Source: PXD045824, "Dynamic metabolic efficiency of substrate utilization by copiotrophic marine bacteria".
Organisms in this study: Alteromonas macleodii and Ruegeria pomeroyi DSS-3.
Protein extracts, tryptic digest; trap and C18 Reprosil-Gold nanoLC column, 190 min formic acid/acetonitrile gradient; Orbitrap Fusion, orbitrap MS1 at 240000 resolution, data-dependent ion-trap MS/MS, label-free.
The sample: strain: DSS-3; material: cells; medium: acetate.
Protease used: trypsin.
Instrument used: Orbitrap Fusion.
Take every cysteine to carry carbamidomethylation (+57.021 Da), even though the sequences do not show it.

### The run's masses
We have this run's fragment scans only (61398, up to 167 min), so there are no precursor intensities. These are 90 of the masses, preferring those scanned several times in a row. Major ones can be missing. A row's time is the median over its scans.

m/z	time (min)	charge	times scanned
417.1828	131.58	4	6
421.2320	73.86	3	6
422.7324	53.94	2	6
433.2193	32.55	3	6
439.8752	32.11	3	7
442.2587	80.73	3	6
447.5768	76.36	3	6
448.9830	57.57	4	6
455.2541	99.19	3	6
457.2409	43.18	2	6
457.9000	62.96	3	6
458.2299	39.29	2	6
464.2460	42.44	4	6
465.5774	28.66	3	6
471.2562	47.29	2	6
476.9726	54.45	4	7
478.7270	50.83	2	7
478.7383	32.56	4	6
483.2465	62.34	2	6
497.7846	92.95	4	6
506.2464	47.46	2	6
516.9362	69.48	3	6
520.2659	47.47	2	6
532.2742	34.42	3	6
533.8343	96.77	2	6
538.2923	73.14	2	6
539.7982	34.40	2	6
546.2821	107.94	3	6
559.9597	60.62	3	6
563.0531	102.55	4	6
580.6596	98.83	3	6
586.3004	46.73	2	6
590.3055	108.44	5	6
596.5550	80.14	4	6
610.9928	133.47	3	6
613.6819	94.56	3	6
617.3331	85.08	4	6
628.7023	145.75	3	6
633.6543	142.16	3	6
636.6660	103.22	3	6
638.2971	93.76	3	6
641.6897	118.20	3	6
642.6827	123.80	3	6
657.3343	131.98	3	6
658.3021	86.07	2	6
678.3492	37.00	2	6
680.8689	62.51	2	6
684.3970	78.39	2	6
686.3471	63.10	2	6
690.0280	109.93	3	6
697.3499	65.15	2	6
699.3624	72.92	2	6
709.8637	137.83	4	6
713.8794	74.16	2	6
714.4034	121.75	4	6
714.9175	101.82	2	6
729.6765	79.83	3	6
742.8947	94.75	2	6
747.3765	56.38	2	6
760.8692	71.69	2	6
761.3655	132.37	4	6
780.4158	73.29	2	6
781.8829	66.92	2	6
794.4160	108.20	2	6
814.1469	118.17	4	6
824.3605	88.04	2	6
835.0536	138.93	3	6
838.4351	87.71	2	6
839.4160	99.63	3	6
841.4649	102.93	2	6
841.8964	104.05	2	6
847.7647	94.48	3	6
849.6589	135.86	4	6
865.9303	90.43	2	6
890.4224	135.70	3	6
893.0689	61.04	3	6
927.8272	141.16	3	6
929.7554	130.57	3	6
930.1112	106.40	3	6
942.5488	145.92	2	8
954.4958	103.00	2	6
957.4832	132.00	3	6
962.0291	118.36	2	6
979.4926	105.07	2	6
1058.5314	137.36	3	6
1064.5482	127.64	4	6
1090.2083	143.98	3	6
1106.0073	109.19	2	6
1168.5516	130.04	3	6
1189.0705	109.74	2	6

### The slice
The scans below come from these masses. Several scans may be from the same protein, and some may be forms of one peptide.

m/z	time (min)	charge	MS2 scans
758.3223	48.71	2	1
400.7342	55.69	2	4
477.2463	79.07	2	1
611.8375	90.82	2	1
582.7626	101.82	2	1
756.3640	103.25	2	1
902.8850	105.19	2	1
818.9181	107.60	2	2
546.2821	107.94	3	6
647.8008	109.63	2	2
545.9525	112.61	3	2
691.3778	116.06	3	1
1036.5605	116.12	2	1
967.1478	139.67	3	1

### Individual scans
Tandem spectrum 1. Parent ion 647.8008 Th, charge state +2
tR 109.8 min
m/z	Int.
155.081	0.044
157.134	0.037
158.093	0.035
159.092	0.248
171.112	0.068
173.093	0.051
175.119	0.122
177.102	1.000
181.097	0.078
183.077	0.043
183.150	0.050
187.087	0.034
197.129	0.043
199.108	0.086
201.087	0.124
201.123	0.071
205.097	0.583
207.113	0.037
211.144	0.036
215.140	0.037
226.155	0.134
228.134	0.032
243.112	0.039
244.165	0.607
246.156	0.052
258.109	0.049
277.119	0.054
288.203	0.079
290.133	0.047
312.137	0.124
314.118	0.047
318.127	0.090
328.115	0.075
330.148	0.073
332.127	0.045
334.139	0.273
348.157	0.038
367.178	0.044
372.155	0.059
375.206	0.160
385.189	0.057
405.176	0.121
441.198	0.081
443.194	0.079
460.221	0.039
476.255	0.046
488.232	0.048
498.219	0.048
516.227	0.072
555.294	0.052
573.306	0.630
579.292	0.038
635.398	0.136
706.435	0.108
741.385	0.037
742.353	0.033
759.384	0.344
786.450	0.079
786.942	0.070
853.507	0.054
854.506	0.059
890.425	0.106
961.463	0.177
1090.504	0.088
Proposed sequence: GFEAMWPTMPK
Match confidence: 99%
Lower-ranked matches: none
Fragment ions: 177.102 a2+, 573.306 y5+, 244.165 y2+, 205.097 b2+, 759.384 y6+, 334.139 b3+, 159.092 imm(W), 961.463 y8+, 375.206 y3+, 226.155 y2-H2O+, 201.087 int(EA), 312.137 int(PTM-H2O), 405.176 b4+, 890.425 y7+, 318.127 int(MW), 1090.504 y9+, 199.108 int(PT), 181.097 int(PT-H2O), 330.148 int(PTM), 516.227 int(MWPT), 171.112 int(PT-CO), 385.189 int(WPT), 277.119 int(FE), 555.294 y5-H2O+, 173.093 int(EA-CO), 314.118 int(EAM-H2O), 290.133 int(MW-CO), 476.255 y4+, 332.127 int(EAM), 367.178 int(WPT-H2O), 183.077 int(EA-H2O), 348.157 int(FEA), 187.087 b2-H2O+, 742.353 y6-NH3+

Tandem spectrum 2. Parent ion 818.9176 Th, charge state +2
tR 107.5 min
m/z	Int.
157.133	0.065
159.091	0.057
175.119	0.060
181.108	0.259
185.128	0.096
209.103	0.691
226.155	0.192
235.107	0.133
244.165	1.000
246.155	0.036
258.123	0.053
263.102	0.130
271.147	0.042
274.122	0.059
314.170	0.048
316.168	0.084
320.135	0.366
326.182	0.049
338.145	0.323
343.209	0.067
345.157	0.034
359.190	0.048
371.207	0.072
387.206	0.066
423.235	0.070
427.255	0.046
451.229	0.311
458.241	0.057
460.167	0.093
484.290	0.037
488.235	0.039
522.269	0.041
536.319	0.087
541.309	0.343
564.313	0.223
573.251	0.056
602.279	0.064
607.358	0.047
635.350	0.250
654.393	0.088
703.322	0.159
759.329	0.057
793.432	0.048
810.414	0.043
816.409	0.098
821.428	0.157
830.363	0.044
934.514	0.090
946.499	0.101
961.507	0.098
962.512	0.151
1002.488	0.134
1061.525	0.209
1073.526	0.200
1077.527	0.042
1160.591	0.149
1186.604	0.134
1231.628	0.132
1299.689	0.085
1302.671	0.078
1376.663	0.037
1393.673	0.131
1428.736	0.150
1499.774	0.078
Proposed sequence: HAELLAWITNEDPK
Match confidence: 99%
Lower-ranked matches: none
Fragment ions: 244.165 y2+, 209.103 b2+, 320.135 b3-H2O+, 338.145 b3+, 451.229 b4+, 181.108 a2+, 635.350 b6+, 564.313 b5+, 1073.526 y9+, 226.155 y2-H2O+, 703.322 y6+, 821.428 b7+, 1428.736 y12+, 1186.604 y10+, 1002.488 y8+, 1393.673 b12+, 816.409 y7+, 185.128 int(LA), 460.167 int(TNED), 934.514 b8+, 536.319 a5+, 1299.689 y11+, 1499.774 y13+, 371.207 int(LAW), 423.235 a4+, 157.133 int(LA-CO), 602.279 y5+, 159.091 imm(W), 258.123 int(AW), 359.190 y3+, 314.170 int(AEL), 793.432 a7+, 607.358 a6+, 427.255 int(AELL), 488.235 y4+, 484.290 int(LLAW)

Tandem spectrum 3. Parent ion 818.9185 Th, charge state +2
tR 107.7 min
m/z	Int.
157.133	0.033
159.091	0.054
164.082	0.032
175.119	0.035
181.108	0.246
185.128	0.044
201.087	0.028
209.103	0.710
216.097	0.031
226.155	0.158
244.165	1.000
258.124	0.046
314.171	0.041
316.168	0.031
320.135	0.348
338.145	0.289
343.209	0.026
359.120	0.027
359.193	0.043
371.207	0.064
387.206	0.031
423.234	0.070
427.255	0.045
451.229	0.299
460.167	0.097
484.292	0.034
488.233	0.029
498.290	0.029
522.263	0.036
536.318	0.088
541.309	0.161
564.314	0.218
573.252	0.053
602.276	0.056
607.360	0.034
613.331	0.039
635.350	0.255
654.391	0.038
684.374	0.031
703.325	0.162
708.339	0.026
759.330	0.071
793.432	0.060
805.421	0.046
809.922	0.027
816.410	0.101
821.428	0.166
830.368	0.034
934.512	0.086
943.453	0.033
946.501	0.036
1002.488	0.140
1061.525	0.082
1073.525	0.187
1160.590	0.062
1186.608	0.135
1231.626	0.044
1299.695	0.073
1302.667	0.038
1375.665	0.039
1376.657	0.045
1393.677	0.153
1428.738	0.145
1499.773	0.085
The same precursor as scan 2 and at about the same time. Shared peaks include that scan's y6+, y7+, y8+, y9+, y10+, y11+, y12+ and y13+.
Proposed sequence: HAELLAWITNEDPK
Match confidence: 99%
Lower-ranked matches: none
Fragment ions: 244.165 y2+, 209.103 b2+, 320.135 b3-H2O+, 451.229 b4+, 338.145 b3+, 635.350 b6+, 181.108 a2+, 564.314 b5+, 1073.525 y9+, 821.428 b7+, 703.325 y6+, 226.155 y2-H2O+, 1393.677 b12+, 1428.738 y12+, 1002.488 y8+, 1186.608 y10+, 816.410 y7+, 460.167 int(TNED), 536.318 a5+, 934.512 b8+, 1499.773 y13+, 1299.695 y11+, 423.234 a4+, 371.207 int(LAW), 793.432 a7+, 602.276 y5+, 159.091 imm(W), 258.124 int(AW), 1376.657 b12-NH3+, 427.255 int(AELL), 185.128 int(LA), 359.193 y3+, 314.171 int(AEL), 1375.665 b12-H2O+, 484.292 int(LLAW), 157.133 int(LA-CO), 216.097 int(TN), 488.233 y4+, 201.087 int(AE), 359.120 int(NED)

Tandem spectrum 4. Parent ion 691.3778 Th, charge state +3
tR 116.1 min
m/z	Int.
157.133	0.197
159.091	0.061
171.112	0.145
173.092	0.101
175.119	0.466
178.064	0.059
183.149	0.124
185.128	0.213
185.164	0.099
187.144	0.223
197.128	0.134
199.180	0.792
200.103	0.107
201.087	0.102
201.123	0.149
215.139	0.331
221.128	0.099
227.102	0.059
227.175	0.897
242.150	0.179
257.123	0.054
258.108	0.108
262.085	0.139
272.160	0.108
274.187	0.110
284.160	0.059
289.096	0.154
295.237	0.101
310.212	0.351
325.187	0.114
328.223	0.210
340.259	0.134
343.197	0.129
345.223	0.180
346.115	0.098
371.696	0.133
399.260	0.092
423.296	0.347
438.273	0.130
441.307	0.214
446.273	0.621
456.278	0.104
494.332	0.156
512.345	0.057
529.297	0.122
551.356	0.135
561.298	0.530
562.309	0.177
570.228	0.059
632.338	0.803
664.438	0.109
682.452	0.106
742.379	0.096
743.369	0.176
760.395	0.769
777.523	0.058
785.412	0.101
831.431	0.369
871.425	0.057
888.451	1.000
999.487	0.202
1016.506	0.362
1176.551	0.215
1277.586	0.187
Proposed sequence: LLLTLAGLTCQGAQADTAVR
Match confidence: 98%
Lower-ranked matches: none
Fragment ions: 888.451 y9+, 227.175 b2+, 632.338 y6+, 199.180 a2+, 760.395 y7+, 446.273 y4+, 561.298 y5+, 175.119 y1+, 831.431 y8+, 1016.506 y10+, 310.212 int(LLT-H2O), 423.296 b4-H2O+, 215.139 int(LT), 187.144 int(LT-CO), 1176.551 y11+, 441.307 b4+, 185.128 int(LA), 328.223 int(LLT), 999.487 y10-NH3+, 157.133 int(LA-CO), 1277.586 y12+, 345.223 y3+, 242.150 int(LAG), 743.369 y7-NH3+, 289.096 int(CQ), 171.112 int(GL), 262.085 int(TC), 340.259 b3+, 197.128 int(LT-H2O), 371.696 y7-H2O++, 343.197 int(TLAG), 274.187 y2+, 664.438 b7-H2O+, 272.160 int(GLT), 200.103 int(AQ), 682.452 b7+, 173.092 int(TA), 346.115 int(CQG), 742.379 y7-H2O+, 399.260 int(LTLA), 777.523 b8-H2O+, 871.425 y9-NH3+, 257.123 int(QGA)

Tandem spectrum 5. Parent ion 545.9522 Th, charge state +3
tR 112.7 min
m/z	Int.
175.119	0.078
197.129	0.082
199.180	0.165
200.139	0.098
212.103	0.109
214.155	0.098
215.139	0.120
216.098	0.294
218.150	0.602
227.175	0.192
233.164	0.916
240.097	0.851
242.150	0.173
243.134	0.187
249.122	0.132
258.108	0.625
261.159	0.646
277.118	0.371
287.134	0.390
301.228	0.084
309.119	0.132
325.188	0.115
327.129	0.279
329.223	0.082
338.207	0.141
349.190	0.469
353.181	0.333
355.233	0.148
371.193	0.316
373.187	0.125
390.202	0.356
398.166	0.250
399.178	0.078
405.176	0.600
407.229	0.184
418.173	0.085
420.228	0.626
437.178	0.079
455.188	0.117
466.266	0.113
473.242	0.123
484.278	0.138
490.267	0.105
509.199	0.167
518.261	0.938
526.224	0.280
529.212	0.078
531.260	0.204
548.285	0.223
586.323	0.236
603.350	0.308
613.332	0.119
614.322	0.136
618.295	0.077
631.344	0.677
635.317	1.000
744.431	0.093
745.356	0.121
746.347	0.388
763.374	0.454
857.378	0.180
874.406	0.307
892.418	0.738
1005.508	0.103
Proposed sequence: LFEQLIEQSQAMAK
Match confidence: 99%
Lower-ranked matches: none
Fragment ions: 635.317 y6+, 518.261 b4+, 233.164 a2+, 240.097 int(EQ-H2O), 892.418 y8+, 631.344 b5+, 261.159 b2+, 420.228 y4+, 258.108 int(EQ), 218.150 y2+, 405.176 int(FEQ), 349.190 y3+, 763.374 y7+, 287.134 int(SQA), 746.347 y7-NH3+, 277.118 int(FE), 390.202 b3+, 353.181 int(EQL-H2O), 371.193 int(EQL), 603.350 a5+, 874.406 y8-H2O+, 216.098 int(QS), 548.285 y5+, 531.260 y5-NH3+, 227.175 int(LI), 243.134 int(IE), 242.150 int(QL), 199.180 int(LI-CO), 355.233 int(QLI), 484.278 int(EQLI), 614.322 b5-NH3+, 249.122 int(FE-CO), 373.187 y7-H2O++, 215.139 int(IE-CO), 613.332 b5-H2O+, 490.267 a4+, 1005.508 y9+, 200.139 y2-H2O+, 214.155 int(QL-CO), 744.431 b6+, 418.173 int(SQAM), 618.295 y6-NH3+

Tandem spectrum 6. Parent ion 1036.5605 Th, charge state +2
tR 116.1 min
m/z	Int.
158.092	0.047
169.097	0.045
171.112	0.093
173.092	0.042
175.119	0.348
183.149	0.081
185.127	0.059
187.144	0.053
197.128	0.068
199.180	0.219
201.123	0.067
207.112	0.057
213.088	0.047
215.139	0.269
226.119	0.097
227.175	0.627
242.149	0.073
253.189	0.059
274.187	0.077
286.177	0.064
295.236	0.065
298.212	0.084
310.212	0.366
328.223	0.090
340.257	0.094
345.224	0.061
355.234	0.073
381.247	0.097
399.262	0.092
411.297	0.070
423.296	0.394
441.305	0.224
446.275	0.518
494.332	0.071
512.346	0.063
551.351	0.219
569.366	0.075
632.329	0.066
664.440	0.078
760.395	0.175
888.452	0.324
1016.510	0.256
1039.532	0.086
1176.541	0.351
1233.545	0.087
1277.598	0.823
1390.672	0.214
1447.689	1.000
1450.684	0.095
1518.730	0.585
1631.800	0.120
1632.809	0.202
Same neutral mass as scan 4, in a different charge state and at about the same time. Shared peaks include that scan's y3+, y4+, y6+, y7+, y9+, y10+, y11+ and y12+.
Proposed sequence: LLLTLAGLTCQGAQADTAVR
Match confidence: 99%
Lower-ranked matches: none
Fragment ions: 1447.689 y14+, 1277.598 y12+, 227.175 b2+, 1518.730 y15+, 446.275 y4+, 423.296 b4-H2O+, 310.212 int(LLT-H2O), 1176.541 y11+, 175.119 y1+, 888.452 y9+, 215.139 int(LT), 1016.510 y10+, 441.305 b4+, 199.180 a2+, 1390.672 y13+, 1632.809 y16+ isotope, 760.395 y7+, 1631.800 y16+, 340.257 b3+, 171.112 int(GL), 399.262 int(LTLA), 328.223 int(LLT), 664.440 b7-H2O+, 274.187 y2+, 242.149 int(LAG), 355.234 int(LAGL), 197.128 int(LT-H2O), 632.329 y6+, 286.177 int(TLA), 345.224 y3+, 185.127 int(LA), 187.144 int(LT-CO), 158.092 y1-NH3+, 173.092 int(TA)

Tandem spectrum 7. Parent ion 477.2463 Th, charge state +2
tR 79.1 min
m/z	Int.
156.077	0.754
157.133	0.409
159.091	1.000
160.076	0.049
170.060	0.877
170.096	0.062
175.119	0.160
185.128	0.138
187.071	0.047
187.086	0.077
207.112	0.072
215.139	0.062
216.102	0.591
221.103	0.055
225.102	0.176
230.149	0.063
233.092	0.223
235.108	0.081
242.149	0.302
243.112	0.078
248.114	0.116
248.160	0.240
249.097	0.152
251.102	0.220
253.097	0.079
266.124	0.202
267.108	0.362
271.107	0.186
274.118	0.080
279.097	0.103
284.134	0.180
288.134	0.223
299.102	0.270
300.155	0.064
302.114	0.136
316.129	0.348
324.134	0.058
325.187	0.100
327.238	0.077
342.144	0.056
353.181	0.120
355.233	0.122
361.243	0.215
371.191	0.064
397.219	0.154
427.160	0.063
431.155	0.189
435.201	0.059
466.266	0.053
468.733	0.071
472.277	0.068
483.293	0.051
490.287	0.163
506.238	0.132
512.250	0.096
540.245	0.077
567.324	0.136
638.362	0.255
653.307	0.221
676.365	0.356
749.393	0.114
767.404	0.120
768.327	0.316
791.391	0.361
Proposed sequence: WEAGLLQH
Match confidence: 99%
Lower-ranked matches: none
Fragment ions: 159.091 imm(W), 156.077 y1+, 267.108 y2-NH3+, 316.129 b2+, 242.149 int(AGL), 638.362 y6+, 288.134 a2+, 266.124 y2-H2O+, 284.134 y2+, 397.219 y3+, 567.324 y5+, 355.233 int(LLQ), 767.404 y7+, 749.393 y7-H2O+, 468.733 parent-NH3++, 371.191 int(EAGL)

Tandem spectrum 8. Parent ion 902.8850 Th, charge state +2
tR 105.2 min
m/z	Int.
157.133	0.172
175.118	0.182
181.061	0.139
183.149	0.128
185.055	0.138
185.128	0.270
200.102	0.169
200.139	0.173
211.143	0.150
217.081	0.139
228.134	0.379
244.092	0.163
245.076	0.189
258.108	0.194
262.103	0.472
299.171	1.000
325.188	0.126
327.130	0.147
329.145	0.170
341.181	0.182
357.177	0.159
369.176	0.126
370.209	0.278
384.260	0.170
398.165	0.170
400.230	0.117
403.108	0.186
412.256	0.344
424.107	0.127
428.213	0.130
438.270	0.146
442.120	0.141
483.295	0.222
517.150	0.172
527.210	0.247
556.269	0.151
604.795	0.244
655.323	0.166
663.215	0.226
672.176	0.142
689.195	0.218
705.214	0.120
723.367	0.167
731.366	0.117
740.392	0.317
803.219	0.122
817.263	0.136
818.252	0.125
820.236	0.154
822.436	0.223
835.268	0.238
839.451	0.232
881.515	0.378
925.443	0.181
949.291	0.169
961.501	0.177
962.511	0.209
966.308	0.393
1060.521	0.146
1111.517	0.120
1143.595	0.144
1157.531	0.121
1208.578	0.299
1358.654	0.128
Proposed sequence: ALNLAQEVMGDNGDDDQ
Match confidence: 99%
Lower-ranked matches: none
Fragment ions: 299.171 b3+, 262.103 y2+, 966.308 y9+, 412.256 b4+, 740.392 b7+, 185.128 b2+, 835.268 y8+, 663.215 y6+, 822.436 b8-NH3+, 483.295 b5+, 245.076 y2-NH3+, 403.108 int(GDDD), 157.133 a2+, 329.145 int(AQE), 384.260 a4+, 723.367 b7-NH3+, 244.092 y2-H2O+, 357.177 int(QEV), 817.263 y8-H2O+, 428.213 int(AQEV)

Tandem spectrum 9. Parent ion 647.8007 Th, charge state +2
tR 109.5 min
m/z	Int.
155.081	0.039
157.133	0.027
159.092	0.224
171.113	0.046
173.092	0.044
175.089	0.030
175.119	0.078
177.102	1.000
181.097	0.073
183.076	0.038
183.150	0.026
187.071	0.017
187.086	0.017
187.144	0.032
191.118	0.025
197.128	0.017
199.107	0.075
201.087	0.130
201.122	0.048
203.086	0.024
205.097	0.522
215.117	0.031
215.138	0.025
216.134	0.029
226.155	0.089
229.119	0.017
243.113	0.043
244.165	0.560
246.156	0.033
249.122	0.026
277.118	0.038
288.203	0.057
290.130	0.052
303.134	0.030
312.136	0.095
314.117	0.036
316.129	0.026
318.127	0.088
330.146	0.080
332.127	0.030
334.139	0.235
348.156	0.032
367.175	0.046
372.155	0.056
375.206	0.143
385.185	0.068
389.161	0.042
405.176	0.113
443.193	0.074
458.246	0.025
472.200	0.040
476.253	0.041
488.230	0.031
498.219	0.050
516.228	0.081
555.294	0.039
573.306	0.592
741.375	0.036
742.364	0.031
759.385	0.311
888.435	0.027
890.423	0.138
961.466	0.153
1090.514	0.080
Same precursor as scan 1 and at about the same time. Shared peaks include scan 1's y2+, y3+, y4+, y5+, y6+, y7+, y8+ and y9+.
Proposed sequence: GFEAMWPTMPK
Match confidence: 99%
Lower-ranked matches: none
Fragment ions: 177.102 a2+, 573.306 y5+, 244.165 y2+, 205.097 b2+, 759.385 y6+, 334.139 b3+, 159.092 imm(W), 961.466 y8+, 375.206 y3+, 890.423 y7+, 201.087 int(EA), 405.176 b4+, 312.136 int(PTM-H2O), 226.155 y2-H2O+, 318.127 int(MW), 516.228 int(MWPT), 330.146 int(PTM), 1090.514 y9+, 199.107 int(PT), 181.097 int(PT-H2O), 385.185 int(WPT), 290.130 int(MW-CO), 367.175 int(WPT-H2O), 171.113 int(PT-CO), 173.092 int(EA-CO), 389.161 int(AMW), 476.253 y4+, 555.294 y5-H2O+, 277.118 int(FE), 183.076 int(EA-H2O), 741.375 y6-H2O+, 314.117 int(EAM-H2O), 348.156 int(FEA), 742.364 y6-NH3+, 175.089 int(AM-CO), 332.127 int(EAM), 316.129 b3-H2O+, 249.122 int(FE-CO), 458.246 y4-H2O+, 203.086 int(AM), 187.086 b2-H2O+

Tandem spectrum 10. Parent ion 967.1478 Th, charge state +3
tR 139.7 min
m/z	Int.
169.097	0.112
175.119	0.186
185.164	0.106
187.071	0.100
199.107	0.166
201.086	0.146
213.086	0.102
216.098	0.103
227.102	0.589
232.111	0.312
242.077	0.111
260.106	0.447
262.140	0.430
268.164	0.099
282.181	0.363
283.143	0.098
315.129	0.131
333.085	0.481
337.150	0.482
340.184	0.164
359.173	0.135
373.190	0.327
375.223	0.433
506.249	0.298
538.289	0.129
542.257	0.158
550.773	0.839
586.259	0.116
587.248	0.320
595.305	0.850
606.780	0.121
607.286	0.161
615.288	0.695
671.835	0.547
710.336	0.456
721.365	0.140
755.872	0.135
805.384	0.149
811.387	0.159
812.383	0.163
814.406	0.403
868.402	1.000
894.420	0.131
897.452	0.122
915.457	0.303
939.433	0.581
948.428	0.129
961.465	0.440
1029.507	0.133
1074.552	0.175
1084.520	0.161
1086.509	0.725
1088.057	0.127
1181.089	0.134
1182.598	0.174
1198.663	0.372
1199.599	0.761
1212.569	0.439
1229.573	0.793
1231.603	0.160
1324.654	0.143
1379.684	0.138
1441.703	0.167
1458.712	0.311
Proposed sequence: QPQYSPLTNAEIVCVIFAGTN(deam)GYLDK
Match confidence: 99%
Lower-ranked matches: none
Fragment ions: 868.402 y8+, 595.305 y5+, 1229.573 b11+, 1199.599 y11+, 1086.509 y10+, 939.433 y9+, 337.150 b3-NH3+, 710.336 y6+, 260.106 int(VC), 961.465 parent-NH3+++, 1212.569 b11-NH3+, 375.223 y3+, 262.140 y2+, 814.406 b7+, 373.190 int(IVC), 587.248 b5-NH3+, 232.111 int(VC-CO), 1458.712 y13+, 915.457 b8+, 812.383 y7+ isotope, 811.387 y7+, 201.086 int(AE), 1324.654 b12-H2O+, 359.173 int(VCV), 1029.507 b9+, 315.129 int(NAE), 538.289 y4+, 897.452 b8-H2O+, 586.259 b5-H2O+, 216.098 int(TN)

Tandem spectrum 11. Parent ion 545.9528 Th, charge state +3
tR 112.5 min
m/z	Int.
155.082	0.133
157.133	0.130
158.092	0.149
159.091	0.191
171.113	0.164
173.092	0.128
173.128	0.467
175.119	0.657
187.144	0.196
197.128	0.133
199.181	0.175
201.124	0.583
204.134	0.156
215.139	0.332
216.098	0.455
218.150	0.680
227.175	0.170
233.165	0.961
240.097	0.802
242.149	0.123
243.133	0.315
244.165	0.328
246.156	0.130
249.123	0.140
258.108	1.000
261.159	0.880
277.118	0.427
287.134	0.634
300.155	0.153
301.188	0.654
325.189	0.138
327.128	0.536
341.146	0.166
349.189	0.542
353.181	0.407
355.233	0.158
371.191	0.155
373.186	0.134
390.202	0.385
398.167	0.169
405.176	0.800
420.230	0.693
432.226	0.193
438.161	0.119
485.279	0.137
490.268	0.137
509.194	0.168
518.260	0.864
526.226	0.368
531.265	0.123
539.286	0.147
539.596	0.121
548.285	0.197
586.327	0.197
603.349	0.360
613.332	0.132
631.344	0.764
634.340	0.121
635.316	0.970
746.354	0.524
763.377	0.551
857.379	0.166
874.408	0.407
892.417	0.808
Same precursor as scan 5 and at about the same time. Recurring here: that scan's b5+, y2+, y3+, y4+, y5+, y6+, y7+ and y8+.
Proposed sequence: LFEQLIEQSQAMAK
Match confidence: 99%
Lower-ranked matches: none
Fragment ions: 258.108 int(EQ), 635.316 y6+, 233.165 a2+, 261.159 b2+, 518.260 b4+, 892.417 y8+, 240.097 int(EQ-H2O), 405.176 int(FEQ), 631.344 b5+, 420.230 y4+, 218.150 y2+, 287.134 int(SQA), 201.124 y2-NH3+, 763.377 y7+, 349.189 y3+, 746.354 y7-NH3+, 216.098 int(QS), 277.118 int(FE), 353.181 int(EQL-H2O), 874.408 y8-H2O+, 390.202 b3+, 603.349 a5+, 215.139 int(IE-CO), 243.133 int(IE), 548.285 y5+, 199.181 int(LI-CO), 227.175 int(LI), 355.233 int(QLI), 371.191 int(EQL), 249.123 int(FE-CO), 490.268 a4+, 373.186 y7-H2O++, 613.332 b5-H2O+, 242.149 int(QL)

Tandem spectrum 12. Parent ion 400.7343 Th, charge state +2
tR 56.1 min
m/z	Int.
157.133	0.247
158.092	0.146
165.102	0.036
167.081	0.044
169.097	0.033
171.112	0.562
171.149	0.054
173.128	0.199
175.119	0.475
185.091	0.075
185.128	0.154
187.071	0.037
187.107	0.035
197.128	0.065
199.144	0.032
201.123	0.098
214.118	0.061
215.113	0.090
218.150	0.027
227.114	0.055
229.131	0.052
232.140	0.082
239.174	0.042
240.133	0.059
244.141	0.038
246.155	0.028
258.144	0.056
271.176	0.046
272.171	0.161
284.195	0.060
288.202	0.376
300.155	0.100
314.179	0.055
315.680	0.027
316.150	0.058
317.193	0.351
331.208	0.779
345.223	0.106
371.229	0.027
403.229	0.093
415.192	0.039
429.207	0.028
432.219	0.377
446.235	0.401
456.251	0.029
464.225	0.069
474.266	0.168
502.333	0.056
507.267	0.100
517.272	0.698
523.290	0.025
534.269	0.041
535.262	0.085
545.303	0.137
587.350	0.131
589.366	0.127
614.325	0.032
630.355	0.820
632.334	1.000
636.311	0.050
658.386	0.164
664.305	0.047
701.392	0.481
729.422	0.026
Proposed sequence: VALADVGR
Match confidence: 99%
Lower-ranked matches: none
Fragment ions: 630.355 y6+, 331.208 y3+, 517.272 y5+, 171.112 b2+, 701.392 y7+, 175.119 y1+, 446.235 y4+, 157.133 int(AL-CO), 185.128 int(AL), 158.092 y1-NH3+, 300.155 int(LAD), 215.113 y2-NH3+, 232.140 y2+, 284.195 b3+, 314.179 y3-NH3+, 187.071 int(AD), 429.207 y4-NH3+, 315.680 y6++

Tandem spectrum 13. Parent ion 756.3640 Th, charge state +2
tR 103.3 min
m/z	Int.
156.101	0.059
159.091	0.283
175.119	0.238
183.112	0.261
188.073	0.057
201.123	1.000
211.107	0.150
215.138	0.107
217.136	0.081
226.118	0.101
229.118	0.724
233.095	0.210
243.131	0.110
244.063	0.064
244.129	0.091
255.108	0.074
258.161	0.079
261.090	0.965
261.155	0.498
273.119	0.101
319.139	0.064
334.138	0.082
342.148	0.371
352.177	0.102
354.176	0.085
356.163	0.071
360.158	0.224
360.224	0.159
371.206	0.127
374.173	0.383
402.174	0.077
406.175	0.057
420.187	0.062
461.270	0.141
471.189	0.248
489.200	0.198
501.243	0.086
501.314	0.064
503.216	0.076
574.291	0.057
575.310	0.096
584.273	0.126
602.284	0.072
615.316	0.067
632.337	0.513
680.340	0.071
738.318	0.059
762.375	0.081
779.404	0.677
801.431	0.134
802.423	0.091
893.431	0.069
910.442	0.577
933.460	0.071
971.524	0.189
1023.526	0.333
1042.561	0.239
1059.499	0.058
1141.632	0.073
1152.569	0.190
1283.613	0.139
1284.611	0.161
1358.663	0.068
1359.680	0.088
Proposed sequence: EVMELMFGNTVNK
Match confidence: 99%
Lower-ranked matches: none
Fragment ions: 201.123 a2+, 261.090 int(ME), 229.118 b2+, 779.404 y7+, 910.442 y8+, 632.337 y6+, 261.155 y2+, 374.173 int(MEL), 342.148 b3-H2O+, 1023.526 y9+, 471.189 b4-H2O+, 360.158 b3+, 233.095 int(ME-CO), 489.200 b4+, 1152.569 y10+, 1284.611 y11+ isotope, 360.224 y3+, 211.107 b2-H2O+, 461.270 y4+, 1283.613 y11+, 584.273 b5-H2O+, 243.131 int(EL), 215.138 int(EL-CO), 273.119 int(GNT), 575.310 y5+, 244.129 y2-NH3+, 762.375 y7-NH3+, 255.108 int(GNT-H2O), 602.284 b5+, 356.163 int(MEL-H2O), 319.139 int(FGN), 420.187 int(FGNT), 574.291 a5+

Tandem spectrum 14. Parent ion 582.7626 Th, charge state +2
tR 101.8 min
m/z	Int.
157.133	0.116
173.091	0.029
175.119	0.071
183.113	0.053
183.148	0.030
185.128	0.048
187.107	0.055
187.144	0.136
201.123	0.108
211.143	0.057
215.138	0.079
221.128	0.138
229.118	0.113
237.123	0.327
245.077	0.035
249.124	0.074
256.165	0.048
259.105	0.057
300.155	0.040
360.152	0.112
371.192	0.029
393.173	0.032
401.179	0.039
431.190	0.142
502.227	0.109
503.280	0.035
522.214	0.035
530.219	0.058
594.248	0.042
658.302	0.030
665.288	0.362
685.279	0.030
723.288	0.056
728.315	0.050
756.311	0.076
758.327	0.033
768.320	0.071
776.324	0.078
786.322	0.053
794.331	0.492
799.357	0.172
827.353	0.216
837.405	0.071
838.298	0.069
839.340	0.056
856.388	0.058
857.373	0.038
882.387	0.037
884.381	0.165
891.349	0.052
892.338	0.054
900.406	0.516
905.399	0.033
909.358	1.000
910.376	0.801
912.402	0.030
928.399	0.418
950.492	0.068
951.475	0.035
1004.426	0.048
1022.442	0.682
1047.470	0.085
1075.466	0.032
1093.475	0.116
Proposed sequence: AALDEYAATFA and a sodium ion in place of a proton (+21.982 Da), position not fixed by the fragments
Match confidence: 55%
Lower-ranked matches: AAIDEYAATFA with a sodium ion in place of a proton (+21.982 Da); the site is not settled, 35%
Fragment ions for the first candidate: 909.358 y8+, 1022.442 y9+, 900.406 a9+, 794.331 y7+, 928.399 b9+, 237.123 y2+, 827.353 b8+, 799.357 a8+, 221.128 int(TF-CO), 1093.475 y10+, 157.133 int(AL-CO), 229.118 int(LD), 201.123 int(LD-CO), 1047.470 a10+, 776.324 y7-H2O+, 756.311 b7+, 249.124 int(TF), 891.349 y8-H2O+, 728.315 a7+, 185.128 int(AL), 256.165 b3+, 1004.426 y9-H2O+, 300.155 int(ALD), 522.214 b5+, 1075.466 b10+, 685.279 b6+, 371.192 b4+, 173.091 int(AT)

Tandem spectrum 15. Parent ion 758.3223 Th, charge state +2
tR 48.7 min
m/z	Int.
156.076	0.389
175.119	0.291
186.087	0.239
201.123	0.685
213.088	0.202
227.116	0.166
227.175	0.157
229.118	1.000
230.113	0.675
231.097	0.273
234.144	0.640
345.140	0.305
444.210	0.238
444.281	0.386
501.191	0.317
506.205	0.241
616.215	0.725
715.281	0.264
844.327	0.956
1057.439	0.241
Proposed sequence: no peptide assigned

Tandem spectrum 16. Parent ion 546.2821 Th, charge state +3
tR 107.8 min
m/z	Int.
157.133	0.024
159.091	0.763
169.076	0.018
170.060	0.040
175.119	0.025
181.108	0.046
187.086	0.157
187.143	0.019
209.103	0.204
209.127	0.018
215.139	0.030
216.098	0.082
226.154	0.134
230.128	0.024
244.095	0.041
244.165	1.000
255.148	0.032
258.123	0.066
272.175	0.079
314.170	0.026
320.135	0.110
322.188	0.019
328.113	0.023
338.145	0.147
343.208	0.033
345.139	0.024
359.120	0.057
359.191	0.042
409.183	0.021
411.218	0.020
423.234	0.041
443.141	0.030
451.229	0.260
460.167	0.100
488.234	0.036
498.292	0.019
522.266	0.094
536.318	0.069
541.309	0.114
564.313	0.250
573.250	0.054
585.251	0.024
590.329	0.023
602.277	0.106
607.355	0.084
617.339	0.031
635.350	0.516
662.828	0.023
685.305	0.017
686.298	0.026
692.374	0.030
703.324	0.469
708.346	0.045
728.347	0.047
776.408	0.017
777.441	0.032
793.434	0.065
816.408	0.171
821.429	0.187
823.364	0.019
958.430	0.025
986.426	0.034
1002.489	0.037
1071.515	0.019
The same neutral mass as scan 3, in a different charge state and at about the same time. Shared peaks include scan 3's b7+, y2+, y3+, y4+, y5+, y6+, y7+ and y8+.
Proposed sequence: HAELLAWITNEDPK
Match confidence: 99%
Lower-ranked matches: none
Fragment ions: 244.165 y2+, 159.091 imm(W), 635.350 b6+, 703.324 y6+, 451.229 b4+, 564.313 b5+, 209.103 b2+, 821.429 b7+, 816.408 y7+, 338.145 b3+, 226.154 y2-H2O+, 320.135 b3-H2O+, 602.277 y5+, 460.167 int(TNED), 607.355 a6+, 216.098 int(TN), 536.318 a5+, 258.123 int(AW), 793.434 a7+, 359.120 int(NED), 181.108 a2+, 359.191 y3+, 423.234 a4+, 1002.489 y8+, 488.234 y4+, 617.339 b6-H2O+, 215.139 int(IT), 686.298 y6-NH3+, 314.170 int(AEL), 345.139 int(TNE), 230.128 int(AW-CO), 585.251 y5-NH3+, 411.218 b7++, 187.143 int(IT-CO)

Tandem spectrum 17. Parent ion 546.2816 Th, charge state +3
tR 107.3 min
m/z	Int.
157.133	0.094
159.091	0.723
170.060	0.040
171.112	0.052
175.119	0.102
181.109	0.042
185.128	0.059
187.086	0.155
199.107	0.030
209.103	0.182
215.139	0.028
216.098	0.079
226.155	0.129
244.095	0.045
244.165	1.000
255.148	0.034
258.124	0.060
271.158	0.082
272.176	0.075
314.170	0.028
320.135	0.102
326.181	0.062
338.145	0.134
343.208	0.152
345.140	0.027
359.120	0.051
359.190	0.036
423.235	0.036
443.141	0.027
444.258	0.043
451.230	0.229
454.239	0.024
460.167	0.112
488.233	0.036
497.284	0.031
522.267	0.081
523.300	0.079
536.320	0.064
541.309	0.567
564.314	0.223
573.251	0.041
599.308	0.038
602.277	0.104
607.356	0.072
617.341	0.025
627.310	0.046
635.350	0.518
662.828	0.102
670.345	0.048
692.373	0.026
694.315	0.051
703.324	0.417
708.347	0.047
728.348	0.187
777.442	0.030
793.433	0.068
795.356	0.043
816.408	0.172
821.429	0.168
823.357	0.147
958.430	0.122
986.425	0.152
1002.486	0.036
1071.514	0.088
The same neutral mass as scan 3, in a different charge state and at about the same time. Shared peaks include that scan's b7+, y2+, y3+, y4+, y5+, y6+, y7+ and y8+.
Proposed sequence: HAELLAWITNEDPK
Match confidence: 99%
Lower-ranked matches: none
Fragment ions: 244.165 y2+, 159.091 imm(W), 635.350 b6+, 703.324 y6+, 451.230 b4+, 564.314 b5+, 209.103 b2+, 816.408 y7+, 821.429 b7+, 338.145 b3+, 226.155 y2-H2O+, 460.167 int(TNED), 602.277 y5+, 320.135 b3-H2O+, 157.133 int(LA-CO), 216.098 int(TN), 607.356 a6+, 793.433 a7+, 536.320 a5+, 258.124 int(AW), 185.128 int(LA), 359.120 int(NED), 181.109 a2+, 359.190 y3+, 1002.486 y8+, 423.235 a4+, 488.233 y4+, 314.170 int(AEL), 215.139 int(IT), 345.140 int(TNE), 617.341 b6-H2O+

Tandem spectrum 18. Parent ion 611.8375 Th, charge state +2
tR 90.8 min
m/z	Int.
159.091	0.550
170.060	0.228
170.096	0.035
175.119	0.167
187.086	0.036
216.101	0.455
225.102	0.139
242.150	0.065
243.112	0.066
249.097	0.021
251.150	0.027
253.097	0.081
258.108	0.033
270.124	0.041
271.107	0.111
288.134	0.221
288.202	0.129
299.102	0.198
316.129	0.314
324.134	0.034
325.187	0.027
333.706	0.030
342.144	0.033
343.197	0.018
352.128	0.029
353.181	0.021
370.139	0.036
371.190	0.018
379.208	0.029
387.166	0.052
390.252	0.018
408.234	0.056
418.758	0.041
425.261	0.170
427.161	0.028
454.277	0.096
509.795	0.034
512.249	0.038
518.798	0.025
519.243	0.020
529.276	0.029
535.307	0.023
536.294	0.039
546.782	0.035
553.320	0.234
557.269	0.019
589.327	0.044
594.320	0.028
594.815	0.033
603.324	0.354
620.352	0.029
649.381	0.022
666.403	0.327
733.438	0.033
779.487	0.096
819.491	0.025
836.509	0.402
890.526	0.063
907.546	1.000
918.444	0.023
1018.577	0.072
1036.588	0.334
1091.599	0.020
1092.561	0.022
Relative to scan 7, this peptide measures about 269.18 Da heavier. Recurring here: scan 7's b2+. Moved by the same mass: scan 7's y1+ to 425.261 (y3+ here), y2+ to 553.320 (y4+ here), y3+ to 666.403 (y5+ here), y5+ to 836.509 (y7+ here), y6+ to 907.546 (y8+ here).
Proposed sequence: WEAGLLQHLR
Match confidence: 99%
Lower-ranked matches: none
Fragment ions: 907.546 y8+, 159.091 imm(W), 836.509 y7+, 603.324 parent-NH3++, 1036.588 y9+, 666.403 y5+, 316.129 b2+, 553.320 y4+, 288.134 a2+, 425.261 y3+, 175.119 y1+, 288.202 y2+, 454.277 y8++, 779.487 y6+, 1018.577 y9-H2O+, 242.150 int(LQ), 890.526 y8-NH3+, 408.234 y3-NH3+, 387.166 b3+, 418.758 y7++, 536.294 y4-NH3+, 509.795 y9-H2O++, 258.108 int(EAG), 333.706 y5++, 379.208 int(LQH), 529.276 a5+, 251.150 int(HL), 518.798 y9++, 918.444 b8-NH3+, 535.307 y4-H2O+, 649.381 y5-NH3+, 557.269 b5+, 371.190 int(EAGL)

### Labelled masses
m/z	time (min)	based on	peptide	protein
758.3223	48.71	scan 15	unknown	-
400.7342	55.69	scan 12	VALADVGR	atpA
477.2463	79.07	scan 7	WEAGLLQH	atpA
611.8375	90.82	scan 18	WEAGLLQHLR	atpA
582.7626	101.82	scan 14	AALDEYAATFA and a sodium ion in place of a proton (+21.982 Da), position not fixed by the fragments (I or L uncertain)	atpA
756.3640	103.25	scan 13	EVMELMFGNTVNK	4-carboxymuconolactone decarboxylase, putative (Q5LPT1)
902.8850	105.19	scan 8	ALNLAQEVMGDNGDDDQ	4-carboxymuconolactone decarboxylase, putative (Q5LPT1)
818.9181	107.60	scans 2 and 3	HAELLAWITNEDPK	atpA
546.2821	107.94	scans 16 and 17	HAELLAWITNEDPK	atpA
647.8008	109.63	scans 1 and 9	GFEAMWPTMPK	4-carboxymuconolactone decarboxylase, putative (Q5LPT1)
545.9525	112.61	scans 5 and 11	LFEQLIEQSQAMAK	4-carboxymuconolactone decarboxylase, putative (Q5LPT1)
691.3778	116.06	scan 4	LLLTLAGLTCQGAQADTAVR	4-carboxymuconolactone decarboxylase, putative (Q5LPT1)
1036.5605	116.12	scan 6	LLLTLAGLTCQGAQADTAVR	4-carboxymuconolactone decarboxylase, putative (Q5LPT1)
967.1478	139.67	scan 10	QPQYSPLTNAEIVCVIFAGTN(deam)GYLDK	atpA

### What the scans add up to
- Scans 1, 4, 5, 6, 8, 9, 11 and 13: 5 peptides of 4-carboxymuconolactone decarboxylase, putative (SPO2768, Q5LPT1). These scans cover residues 7-20, 37-60, 69-88 and 123-139 of its 139 residues.
- Scans 2, 3, 7, 10, 12, 14, 16, 17 and 18: 6 peptides of ATP synthase subunit alpha (atpA, Q5LNN9). These scans cover residues 432-475, 478-491 and 502-512 of its 512 residues.